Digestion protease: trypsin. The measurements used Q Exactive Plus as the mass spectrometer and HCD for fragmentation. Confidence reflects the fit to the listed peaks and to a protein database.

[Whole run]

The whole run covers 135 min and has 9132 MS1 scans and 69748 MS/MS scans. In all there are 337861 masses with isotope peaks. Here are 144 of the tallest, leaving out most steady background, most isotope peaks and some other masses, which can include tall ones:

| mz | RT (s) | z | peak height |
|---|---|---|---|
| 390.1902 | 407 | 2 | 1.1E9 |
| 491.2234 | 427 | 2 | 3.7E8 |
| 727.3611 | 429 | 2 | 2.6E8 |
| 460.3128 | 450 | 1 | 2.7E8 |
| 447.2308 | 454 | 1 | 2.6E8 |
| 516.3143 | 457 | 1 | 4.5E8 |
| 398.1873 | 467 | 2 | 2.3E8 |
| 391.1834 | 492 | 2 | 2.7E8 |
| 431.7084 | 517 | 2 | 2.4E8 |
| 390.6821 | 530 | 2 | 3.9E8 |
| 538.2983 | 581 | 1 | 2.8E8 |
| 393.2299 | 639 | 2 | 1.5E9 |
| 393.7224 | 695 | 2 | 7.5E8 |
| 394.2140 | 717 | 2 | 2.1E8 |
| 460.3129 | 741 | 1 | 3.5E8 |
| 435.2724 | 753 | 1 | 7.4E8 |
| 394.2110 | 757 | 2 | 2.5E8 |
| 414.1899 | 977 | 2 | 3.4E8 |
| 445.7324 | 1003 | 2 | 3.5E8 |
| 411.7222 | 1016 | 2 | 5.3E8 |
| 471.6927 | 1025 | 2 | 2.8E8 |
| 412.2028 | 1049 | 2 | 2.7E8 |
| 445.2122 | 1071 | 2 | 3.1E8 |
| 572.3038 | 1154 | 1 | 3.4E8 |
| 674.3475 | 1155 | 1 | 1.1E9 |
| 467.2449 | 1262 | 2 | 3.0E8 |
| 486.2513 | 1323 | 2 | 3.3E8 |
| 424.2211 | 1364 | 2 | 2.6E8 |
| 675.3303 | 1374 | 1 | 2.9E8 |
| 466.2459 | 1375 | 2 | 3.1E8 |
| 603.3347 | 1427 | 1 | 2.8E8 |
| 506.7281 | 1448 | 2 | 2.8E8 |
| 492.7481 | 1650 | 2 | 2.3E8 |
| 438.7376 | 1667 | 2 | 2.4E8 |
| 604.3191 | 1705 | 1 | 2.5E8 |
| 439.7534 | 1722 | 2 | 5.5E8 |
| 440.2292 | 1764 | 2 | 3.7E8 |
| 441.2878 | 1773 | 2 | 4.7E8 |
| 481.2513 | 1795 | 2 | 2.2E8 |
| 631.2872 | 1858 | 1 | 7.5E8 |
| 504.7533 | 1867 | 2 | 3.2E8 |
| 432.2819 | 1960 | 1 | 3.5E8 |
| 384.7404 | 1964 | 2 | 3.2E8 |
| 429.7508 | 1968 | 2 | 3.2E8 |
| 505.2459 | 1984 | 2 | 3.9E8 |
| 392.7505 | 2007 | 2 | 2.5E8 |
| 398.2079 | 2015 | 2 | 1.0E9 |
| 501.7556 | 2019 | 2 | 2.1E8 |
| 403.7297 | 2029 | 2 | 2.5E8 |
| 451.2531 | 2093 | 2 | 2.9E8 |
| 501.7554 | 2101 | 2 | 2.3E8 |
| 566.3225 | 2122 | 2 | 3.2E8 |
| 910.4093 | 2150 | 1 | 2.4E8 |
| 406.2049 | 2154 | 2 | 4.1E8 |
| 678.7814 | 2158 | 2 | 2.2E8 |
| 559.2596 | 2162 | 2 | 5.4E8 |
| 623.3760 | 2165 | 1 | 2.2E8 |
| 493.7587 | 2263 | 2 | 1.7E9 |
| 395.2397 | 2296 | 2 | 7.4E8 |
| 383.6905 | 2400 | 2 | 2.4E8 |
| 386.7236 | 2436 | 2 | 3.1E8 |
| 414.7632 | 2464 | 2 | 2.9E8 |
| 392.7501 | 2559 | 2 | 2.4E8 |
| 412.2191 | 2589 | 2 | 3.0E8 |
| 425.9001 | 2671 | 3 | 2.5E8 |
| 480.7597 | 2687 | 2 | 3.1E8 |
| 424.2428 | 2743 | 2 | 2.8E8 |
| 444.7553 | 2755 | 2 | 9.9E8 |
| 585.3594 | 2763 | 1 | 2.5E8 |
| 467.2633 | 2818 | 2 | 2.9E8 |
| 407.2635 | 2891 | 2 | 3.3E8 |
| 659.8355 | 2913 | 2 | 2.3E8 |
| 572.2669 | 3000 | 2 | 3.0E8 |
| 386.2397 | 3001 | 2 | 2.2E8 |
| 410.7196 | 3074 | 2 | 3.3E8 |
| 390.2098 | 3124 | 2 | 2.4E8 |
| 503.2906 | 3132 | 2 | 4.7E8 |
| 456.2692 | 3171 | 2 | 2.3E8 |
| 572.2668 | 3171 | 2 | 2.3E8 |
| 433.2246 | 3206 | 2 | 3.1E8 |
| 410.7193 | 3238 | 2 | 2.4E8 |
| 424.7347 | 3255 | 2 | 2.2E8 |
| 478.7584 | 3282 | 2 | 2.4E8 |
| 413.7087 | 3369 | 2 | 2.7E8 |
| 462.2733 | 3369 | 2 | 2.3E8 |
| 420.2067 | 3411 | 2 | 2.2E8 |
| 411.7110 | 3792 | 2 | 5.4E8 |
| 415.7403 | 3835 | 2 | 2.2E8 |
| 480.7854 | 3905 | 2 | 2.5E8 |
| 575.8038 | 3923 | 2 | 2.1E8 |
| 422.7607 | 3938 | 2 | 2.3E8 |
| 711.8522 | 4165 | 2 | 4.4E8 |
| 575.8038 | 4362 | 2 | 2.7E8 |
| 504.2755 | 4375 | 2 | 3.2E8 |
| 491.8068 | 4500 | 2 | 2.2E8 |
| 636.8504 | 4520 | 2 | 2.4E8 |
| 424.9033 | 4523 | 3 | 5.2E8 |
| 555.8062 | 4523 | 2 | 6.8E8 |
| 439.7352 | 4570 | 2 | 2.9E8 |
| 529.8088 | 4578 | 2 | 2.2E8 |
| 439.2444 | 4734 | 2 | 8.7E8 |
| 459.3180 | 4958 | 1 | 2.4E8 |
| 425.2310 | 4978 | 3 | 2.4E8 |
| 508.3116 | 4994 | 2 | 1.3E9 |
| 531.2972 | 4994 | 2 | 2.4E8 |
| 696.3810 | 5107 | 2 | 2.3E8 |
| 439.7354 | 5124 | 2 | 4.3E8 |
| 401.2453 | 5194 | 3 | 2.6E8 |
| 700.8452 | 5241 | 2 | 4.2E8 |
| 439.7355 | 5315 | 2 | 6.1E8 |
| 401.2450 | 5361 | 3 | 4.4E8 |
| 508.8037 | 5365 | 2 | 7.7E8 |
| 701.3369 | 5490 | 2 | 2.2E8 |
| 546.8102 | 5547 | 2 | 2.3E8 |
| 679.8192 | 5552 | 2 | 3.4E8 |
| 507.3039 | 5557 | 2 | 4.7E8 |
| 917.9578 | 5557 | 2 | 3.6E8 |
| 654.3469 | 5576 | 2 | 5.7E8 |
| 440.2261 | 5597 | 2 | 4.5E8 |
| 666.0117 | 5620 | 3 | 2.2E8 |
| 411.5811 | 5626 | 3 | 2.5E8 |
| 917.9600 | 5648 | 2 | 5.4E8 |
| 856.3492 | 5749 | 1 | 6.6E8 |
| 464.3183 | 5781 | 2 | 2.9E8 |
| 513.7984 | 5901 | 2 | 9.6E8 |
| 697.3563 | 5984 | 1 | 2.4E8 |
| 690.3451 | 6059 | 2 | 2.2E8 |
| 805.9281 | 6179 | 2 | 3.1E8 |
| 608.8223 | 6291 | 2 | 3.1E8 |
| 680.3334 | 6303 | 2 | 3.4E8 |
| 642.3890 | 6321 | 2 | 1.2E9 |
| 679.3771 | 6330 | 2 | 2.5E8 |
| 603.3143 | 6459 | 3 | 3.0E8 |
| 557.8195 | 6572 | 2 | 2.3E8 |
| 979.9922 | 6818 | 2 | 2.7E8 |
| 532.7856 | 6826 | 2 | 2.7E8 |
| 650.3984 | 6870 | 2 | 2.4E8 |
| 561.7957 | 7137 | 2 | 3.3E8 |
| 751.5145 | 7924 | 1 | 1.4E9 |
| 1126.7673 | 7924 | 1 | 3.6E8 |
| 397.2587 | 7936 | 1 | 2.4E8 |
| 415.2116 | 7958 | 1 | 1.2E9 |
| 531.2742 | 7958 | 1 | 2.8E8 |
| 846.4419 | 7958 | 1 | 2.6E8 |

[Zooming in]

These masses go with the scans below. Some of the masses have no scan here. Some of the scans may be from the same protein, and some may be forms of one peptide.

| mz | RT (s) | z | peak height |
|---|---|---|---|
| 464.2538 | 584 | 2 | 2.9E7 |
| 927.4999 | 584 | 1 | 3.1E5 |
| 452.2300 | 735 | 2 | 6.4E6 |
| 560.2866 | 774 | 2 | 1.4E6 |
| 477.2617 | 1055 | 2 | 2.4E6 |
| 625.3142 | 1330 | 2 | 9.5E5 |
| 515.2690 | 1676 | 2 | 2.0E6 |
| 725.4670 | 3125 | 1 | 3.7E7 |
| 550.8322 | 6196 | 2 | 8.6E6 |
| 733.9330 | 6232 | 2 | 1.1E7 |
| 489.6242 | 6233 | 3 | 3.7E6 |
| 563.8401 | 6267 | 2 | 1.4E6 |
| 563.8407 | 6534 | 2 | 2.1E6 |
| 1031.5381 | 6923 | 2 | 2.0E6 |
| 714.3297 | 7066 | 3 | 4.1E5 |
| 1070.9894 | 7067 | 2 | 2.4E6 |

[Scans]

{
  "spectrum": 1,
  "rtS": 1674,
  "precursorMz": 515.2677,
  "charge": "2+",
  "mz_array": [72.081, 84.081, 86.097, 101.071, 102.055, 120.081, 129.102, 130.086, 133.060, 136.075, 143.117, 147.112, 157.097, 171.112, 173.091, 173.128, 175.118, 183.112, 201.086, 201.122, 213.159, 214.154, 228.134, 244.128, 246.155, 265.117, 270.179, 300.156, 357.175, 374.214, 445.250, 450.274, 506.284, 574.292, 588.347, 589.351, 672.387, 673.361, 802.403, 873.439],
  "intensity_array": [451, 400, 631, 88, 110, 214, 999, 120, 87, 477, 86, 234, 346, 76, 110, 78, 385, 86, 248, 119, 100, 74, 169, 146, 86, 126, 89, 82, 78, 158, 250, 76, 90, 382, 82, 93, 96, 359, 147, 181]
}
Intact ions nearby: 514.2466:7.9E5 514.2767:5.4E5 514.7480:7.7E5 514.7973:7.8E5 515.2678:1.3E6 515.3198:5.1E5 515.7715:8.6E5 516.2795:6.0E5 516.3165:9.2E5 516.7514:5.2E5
Fragment matches: 175.118 y1, 246.155 y2, 374.214 y4, 445.250 y5, 574.292 y6, 673.361 y7, 802.403 y8, 873.439 y9, 157.097 b2, 228.134 b3, 357.175 b4, 129.102 a2, 143.117 int VA-28, 171.112 int VA, 173.091 int AE-28, 201.086 int AE, 300.156 int VAE, 72.081 V immonium, 102.055 E immonium
Top hit: GVAEVEAGAAR (confidence 99%)

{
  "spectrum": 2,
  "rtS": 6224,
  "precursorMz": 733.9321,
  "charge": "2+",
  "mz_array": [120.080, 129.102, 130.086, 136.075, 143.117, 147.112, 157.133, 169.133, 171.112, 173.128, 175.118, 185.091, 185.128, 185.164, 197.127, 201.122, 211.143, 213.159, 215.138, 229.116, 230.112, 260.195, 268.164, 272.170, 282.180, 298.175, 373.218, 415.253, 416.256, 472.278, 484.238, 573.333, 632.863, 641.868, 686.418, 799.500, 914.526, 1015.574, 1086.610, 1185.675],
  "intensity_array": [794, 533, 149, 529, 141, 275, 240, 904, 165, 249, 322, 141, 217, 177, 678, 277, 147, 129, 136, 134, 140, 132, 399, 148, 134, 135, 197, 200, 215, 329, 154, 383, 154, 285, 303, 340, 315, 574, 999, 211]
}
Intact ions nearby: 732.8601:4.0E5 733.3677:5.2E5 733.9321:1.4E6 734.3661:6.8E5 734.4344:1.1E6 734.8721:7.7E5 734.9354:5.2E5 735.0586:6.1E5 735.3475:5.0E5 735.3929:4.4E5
Fragment matches: 175.118 y1, 272.170 y2, 373.218 y3, 573.333 y5, 686.418 y6, 799.500 y7, 914.526 y8, 1015.574 y9, 1086.610 y10, 1185.675 y11, 641.868 y12^2, 185.128 b2, 282.180 b3, 632.863 y12-18^2, 157.133 a2, 143.117 int VA-28, 169.133 int PV-28, 171.112 int VA, 173.128 int TV-28, 197.127 int PV, 201.122 int TV, 215.138 int LT, 229.116 int DL, 268.164 int APV, 298.175 int VTP, 415.253 int LTVT, 484.238 int PVATD
Top hit: LAPVATDLLTVTPR (confidence 99%)

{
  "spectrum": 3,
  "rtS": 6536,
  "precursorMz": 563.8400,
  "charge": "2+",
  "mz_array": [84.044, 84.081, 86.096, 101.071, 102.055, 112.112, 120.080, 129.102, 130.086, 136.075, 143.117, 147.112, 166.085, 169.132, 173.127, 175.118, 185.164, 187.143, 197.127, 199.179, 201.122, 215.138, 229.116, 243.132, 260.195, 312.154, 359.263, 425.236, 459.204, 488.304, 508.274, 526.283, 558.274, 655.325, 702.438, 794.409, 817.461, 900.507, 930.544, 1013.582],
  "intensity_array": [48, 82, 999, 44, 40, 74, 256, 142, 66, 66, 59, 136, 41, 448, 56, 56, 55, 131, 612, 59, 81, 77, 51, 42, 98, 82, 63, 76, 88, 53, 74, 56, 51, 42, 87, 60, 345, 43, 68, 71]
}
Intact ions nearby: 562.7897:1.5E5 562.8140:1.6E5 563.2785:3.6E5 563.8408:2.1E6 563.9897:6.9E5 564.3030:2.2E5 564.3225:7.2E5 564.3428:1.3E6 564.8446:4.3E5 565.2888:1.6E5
Fragment matches: 147.112 y1, 260.195 y2, 359.263 y3, 488.304 y4, 702.438 y6, 817.461 y7, 930.544 y8, 197.127 b2, 425.236 b4, 526.283 b5, 129.102 y1-18, 130.086 y1-17, 508.274 b5-18, 112.112 a1, 169.132 a2, 187.143 int TL-28, 201.122 int ID-28, 215.138 int TL, 229.116 int ID, 243.132 int LE, 459.204 int DTLE, 84.044 E-18 immonium, 84.081 K-17 immonium, 86.096 L/I immonium, 102.055 E immonium
Top hit: [Delta:H(2)C(2)]-LGIDTLEVLK (confidence 80%)

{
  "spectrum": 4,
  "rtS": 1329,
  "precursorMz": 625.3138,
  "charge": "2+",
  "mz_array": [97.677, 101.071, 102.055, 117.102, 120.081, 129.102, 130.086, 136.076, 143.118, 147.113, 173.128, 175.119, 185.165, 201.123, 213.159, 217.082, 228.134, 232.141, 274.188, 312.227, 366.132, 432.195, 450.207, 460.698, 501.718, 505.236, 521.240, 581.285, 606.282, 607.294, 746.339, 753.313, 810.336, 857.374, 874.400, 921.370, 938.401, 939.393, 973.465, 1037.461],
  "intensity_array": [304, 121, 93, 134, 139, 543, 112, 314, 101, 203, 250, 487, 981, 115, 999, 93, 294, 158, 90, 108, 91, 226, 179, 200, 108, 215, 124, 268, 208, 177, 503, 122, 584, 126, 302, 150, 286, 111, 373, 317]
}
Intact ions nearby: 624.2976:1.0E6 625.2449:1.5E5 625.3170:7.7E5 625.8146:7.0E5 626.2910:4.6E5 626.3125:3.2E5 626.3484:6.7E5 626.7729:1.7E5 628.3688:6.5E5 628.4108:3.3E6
Fragment matches: 175.119 y1, 232.141 y2, 505.236 y5, 606.282 y6, 753.313 y7, 810.336 y8, 938.401 y9, 1037.461 y10, 213.159 b2, 312.227 b3, 746.339 y8-64, 874.400 y9-64, 921.370 y9-17, 460.698 y9-18^2, 973.465 y10-64, 185.165 a2, 217.082 int SE, 228.134 int VQ, 101.071 Q immonium, 102.055 E immonium
Top hit: VIVQGM[Oxidation]TGSEGR (confidence 99%)

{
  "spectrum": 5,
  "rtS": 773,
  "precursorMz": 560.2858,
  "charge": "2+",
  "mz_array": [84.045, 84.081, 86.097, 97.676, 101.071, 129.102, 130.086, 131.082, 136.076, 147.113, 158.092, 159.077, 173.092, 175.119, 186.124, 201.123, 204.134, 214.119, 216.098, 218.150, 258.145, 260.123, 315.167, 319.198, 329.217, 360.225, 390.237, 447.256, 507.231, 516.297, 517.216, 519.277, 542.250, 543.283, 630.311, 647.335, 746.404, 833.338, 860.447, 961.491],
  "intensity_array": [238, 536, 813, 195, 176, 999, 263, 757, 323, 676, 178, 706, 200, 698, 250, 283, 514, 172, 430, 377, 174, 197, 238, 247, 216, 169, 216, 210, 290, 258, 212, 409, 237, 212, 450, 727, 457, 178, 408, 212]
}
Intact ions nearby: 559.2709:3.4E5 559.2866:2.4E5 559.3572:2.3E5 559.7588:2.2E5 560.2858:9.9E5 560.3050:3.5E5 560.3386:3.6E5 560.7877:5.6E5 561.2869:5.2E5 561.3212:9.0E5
Fragment matches: 147.113 y1, 218.150 y2, 319.198 y3, 390.237 y4, 519.277 y5, 647.335 y6, 746.404 y7, 860.447 y8, 961.491 y9, 159.077 b2, 260.123 b3, 129.102 y1-18, 130.086 y1-17, 201.123 y2-17, 630.311 y6-17, 315.167 y6-18^2, 131.082 a2, 173.092 int AT, 186.124 int NV-28, 214.119 int NV, 216.098 int TN, 84.045 E-18 immonium, 84.081 K-17 immonium, 101.071 Q immonium
Top hit: SATNVQEATAK (confidence 99%)

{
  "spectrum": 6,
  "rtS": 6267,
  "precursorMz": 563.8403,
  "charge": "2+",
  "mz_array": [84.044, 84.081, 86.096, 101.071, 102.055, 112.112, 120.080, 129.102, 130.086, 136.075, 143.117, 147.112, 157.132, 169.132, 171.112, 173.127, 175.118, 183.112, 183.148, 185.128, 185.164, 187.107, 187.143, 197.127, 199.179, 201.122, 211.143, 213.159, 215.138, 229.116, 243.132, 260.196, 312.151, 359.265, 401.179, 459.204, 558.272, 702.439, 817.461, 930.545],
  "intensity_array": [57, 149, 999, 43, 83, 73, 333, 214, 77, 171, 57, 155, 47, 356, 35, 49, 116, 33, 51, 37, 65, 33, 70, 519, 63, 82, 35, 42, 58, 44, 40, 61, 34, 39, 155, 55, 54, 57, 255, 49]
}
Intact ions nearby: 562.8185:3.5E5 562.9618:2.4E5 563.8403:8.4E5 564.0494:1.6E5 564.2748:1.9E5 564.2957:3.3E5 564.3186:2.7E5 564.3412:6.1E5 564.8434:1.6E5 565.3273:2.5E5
Fragment matches: 147.112 y1, 260.196 y2, 359.265 y3, 702.439 y6, 817.461 y7, 930.545 y8, 197.127 b2, 129.102 y1-18, 130.086 y1-17, 112.112 a1, 169.132 a2, 143.117 int GI-28, 171.112 int GI, 185.164 int VL-28, 187.143 int TL-28, 201.122 int ID-28, 213.159 int VL, 215.138 int TL, 229.116 int ID, 243.132 int LE, 459.204 int DTLE, 84.044 E-18 immonium, 84.081 K-17 immonium, 86.096 L/I immonium, 102.055 E immonium
Top hit: [Delta:H(2)C(2)]-LGIDTLEVLK (confidence 85%)

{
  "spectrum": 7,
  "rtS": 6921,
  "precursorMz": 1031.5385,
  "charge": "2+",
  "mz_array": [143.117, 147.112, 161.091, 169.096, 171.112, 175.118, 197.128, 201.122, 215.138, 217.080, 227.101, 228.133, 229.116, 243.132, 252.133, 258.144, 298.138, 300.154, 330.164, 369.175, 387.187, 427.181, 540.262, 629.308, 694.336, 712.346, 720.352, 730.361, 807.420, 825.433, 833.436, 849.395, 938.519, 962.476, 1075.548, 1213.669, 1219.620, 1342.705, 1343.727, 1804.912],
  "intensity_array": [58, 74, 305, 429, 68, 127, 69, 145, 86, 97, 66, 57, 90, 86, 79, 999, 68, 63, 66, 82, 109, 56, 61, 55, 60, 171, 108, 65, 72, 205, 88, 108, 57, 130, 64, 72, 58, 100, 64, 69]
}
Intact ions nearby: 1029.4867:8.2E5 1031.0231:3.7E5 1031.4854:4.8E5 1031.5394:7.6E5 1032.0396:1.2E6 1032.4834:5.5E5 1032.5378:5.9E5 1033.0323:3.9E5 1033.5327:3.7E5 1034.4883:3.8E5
Fragment matches: 161.091 y2, 258.144 y3, 387.187 y4, 720.352 y7, 849.395 y8, 1219.620 y11, 229.116 b2, 629.308 b6, 730.361 b7, 1213.669 b11, 1342.705 b12, 1804.912 b16, 369.175 y4-18, 298.138 b3-18, 427.181 b4-18, 540.262 b5-18, 712.346 b7-18, 825.433 b8-18, 938.519 b9-18, 201.122 a2, 143.117 int GI-28, 169.096 int PA, 171.112 int GI, 197.128 int TI-18, 215.138 int TI, 217.080 int SE, 227.101 int EP, 243.132 int EL, 300.154 int GIE, 330.164 int SEL
Top hit: EVSELATILKEEYGIEPAA (confidence 99%)

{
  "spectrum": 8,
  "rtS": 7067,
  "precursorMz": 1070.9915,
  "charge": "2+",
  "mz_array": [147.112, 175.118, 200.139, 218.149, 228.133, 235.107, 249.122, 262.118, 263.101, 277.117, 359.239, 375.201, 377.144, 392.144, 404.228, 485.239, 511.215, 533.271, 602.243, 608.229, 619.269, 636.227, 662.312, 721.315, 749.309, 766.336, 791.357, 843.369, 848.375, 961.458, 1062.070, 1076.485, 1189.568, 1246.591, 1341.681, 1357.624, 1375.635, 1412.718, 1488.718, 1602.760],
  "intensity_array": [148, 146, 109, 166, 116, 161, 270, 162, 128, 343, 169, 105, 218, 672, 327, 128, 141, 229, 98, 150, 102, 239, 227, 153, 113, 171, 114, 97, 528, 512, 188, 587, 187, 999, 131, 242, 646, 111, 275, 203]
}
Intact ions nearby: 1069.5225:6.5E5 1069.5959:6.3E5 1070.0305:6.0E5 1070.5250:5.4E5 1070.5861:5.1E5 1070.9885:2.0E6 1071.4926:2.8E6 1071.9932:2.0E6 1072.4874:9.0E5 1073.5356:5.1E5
Fragment matches: 147.112 y1, 218.149 y2, 404.228 y3, 533.271 y4, 662.312 y5, 791.357 y6, 848.375 y7, 961.458 y8, 1076.485 y9, 1189.568 y10, 1246.591 y11, 1375.635 y12, 1488.718 y13, 1602.760 y14, 277.117 b2, 392.144 b3, 766.336 b6, 200.139 y2-18, 1357.624 y12-18, 636.227 b5-17, 749.309 b6-17, 249.122 a2, 228.133 int NL, 235.107 int DF-28, 262.118 int FN, 263.101 int DF, 375.201 int FNL, 377.144 int DFN
Top hit: FEDFNLEGLDLGEEEWAK (confidence 99%)

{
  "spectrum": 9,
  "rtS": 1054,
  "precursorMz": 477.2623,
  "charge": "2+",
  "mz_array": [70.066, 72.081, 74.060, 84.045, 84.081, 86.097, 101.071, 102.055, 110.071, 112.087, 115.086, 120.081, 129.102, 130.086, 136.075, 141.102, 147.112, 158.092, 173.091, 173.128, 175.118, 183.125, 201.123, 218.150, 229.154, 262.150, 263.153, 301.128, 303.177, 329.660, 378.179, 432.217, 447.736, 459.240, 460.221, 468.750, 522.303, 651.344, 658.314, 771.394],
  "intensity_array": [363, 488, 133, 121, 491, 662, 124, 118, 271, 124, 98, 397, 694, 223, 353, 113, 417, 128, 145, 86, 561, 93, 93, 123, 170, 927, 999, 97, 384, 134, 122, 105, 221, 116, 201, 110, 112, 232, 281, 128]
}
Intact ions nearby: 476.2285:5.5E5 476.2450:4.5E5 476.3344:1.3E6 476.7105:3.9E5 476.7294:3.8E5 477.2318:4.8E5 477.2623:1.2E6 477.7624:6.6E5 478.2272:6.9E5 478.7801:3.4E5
Fragment matches: 175.118 y1, 303.177 y2, 432.217 y3, 658.314 y5, 329.660 y5^2, 771.394 y6, 183.125 b1, 522.303 b4, 651.344 b5, 158.092 y1-17, 468.750 precursor-17^2, 70.066 P immonium, 84.045 E-18 immonium, 86.097 L/I immonium, 101.071 Q immonium, 102.055 E immonium, 112.087 R-17 immonium
Top hit: [Delta:H(2)C(2)]-RLPEEQR (confidence 85%)

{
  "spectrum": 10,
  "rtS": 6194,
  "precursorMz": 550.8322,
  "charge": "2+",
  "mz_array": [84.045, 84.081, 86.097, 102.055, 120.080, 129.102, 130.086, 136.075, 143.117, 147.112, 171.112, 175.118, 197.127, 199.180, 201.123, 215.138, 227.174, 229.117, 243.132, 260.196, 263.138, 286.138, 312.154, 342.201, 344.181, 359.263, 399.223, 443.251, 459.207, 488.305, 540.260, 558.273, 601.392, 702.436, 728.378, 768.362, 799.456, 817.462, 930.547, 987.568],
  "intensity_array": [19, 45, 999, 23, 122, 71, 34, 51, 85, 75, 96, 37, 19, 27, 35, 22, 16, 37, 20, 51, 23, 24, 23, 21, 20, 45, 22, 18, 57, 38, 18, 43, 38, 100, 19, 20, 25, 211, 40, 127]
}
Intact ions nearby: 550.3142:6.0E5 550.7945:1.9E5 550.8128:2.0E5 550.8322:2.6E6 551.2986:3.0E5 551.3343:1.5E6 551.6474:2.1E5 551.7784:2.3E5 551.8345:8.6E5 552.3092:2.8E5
Relative to scan 6, the neutral mass is about 26.02 Da lighter. Recurring here: scan 6's y1, y2, y3, y6, y7 and y8. Shifted by that mass: that scan's b2 to 171.112.
Fragment matches: 147.112 y1, 260.196 y2, 359.263 y3, 488.305 y4, 601.392 y5, 702.436 y6, 817.462 y7, 930.547 y8, 987.568 y9, 171.112 b2, 399.223 b4, 129.102 y1-18, 130.086 y1-17, 799.456 y7-18, 143.117 a2, 197.127 int TL-18, 201.123 int ID-28, 215.138 int TL, 229.117 int ID, 243.132 int LE, 286.138 int GID, 342.201 int LEV, 344.181 int TLE, 443.251 int IDTL, 459.207 int DTLE, 84.045 E-18 immonium, 84.081 K-17 immonium, 86.097 L/I immonium, 102.055 E immonium
Top hit: LGIDTLEVLK (confidence 99%)

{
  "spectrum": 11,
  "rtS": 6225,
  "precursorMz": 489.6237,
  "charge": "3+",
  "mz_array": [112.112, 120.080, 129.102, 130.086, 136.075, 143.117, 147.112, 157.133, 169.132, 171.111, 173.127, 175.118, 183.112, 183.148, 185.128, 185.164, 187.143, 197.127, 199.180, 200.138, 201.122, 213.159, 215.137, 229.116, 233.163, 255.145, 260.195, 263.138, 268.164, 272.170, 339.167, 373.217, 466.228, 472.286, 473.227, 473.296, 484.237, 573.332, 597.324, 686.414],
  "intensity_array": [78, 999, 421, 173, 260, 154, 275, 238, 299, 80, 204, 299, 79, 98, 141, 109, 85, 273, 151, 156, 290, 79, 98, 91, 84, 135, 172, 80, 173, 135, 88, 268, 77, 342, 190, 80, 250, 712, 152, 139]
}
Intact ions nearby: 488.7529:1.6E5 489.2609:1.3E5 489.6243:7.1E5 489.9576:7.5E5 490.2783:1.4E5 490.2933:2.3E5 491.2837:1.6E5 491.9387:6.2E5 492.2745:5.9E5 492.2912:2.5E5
Same neutral mass as scan 2, at another charge and at about the same time. Recurring here: scan 2's b2, y1, y2, y3, y5 and y6.
Fragment matches: 175.118 y1, 272.170 y2, 373.217 y3, 472.286 y4, 573.332 y5, 686.414 y6, 185.128 b2, 255.145 y2-17, 157.133 a2, 268.164 int APV, 484.237 int PVATD, 597.324 int PVATDL
Top hit: LAPVATDLLTVTPR (confidence 99%)

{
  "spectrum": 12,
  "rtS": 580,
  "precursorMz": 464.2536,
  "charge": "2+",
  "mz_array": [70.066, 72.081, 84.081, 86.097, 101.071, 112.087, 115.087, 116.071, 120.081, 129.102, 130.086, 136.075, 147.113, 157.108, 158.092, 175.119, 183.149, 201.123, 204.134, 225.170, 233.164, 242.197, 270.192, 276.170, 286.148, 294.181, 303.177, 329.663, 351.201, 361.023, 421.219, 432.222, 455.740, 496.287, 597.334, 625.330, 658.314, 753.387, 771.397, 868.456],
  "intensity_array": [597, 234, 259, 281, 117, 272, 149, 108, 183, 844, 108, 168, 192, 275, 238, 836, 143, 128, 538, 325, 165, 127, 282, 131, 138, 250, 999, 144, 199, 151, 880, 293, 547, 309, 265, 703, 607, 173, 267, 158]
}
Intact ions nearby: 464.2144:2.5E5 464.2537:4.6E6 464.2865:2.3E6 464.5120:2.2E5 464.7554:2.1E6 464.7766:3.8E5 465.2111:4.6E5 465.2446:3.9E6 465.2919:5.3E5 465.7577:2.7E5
Compared with scan 9, this peptide measures about 26.02 Da lighter. Shared peaks include scan 9's y1, y2, y3, y5, y5^2 and y6. Moved by the same mass: scan 9's b4 to 496.287, b5 to 625.330.
Fragment matches: 175.119 y1, 303.177 y2, 432.222 y3, 658.314 y5, 329.663 y5^2, 771.397 y6, 270.192 b2, 496.287 b4, 625.330 b5, 753.387 b6, 157.108 y1-18, 158.092 y1-17, 286.148 y2-17, 242.197 a2, 597.334 a5, 455.740 precursor-17^2, 70.066 P immonium, 86.097 L/I immonium, 101.071 Q immonium, 112.087 R-17 immonium
Top hit: RLPEEQR (confidence 95%)

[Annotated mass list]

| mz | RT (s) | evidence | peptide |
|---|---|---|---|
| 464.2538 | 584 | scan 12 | RLPEEQR |
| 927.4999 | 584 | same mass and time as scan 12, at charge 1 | RLPEEQR |
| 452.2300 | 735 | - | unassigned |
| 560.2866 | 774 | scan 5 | SATNVQEATAK |
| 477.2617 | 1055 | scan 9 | [Delta:H(2)C(2)]-RLPEEQR |
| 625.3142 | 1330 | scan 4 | VIVQGM[Oxidation]TGSEGR |
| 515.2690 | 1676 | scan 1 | GVAEVEAGAAR |
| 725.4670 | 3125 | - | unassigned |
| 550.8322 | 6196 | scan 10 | LGIDTLEVLK |
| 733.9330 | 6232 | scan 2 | LAPVATDLLTVTPR |
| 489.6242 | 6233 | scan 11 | LAPVATDLLTVTPR |
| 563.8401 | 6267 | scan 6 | [Delta:H(2)C(2)]-LGIDTLEVLK |
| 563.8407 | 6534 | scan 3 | [Delta:H(2)C(2)]-LGIDTLEVLK (uncertain) |
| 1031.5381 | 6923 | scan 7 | EVSELATILKEEYGIEPAA |
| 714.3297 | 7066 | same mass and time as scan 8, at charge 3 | FEDFNLEGLDLGEEEWAK |
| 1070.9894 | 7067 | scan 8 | FEDFNLEGLDLGEEEWAK |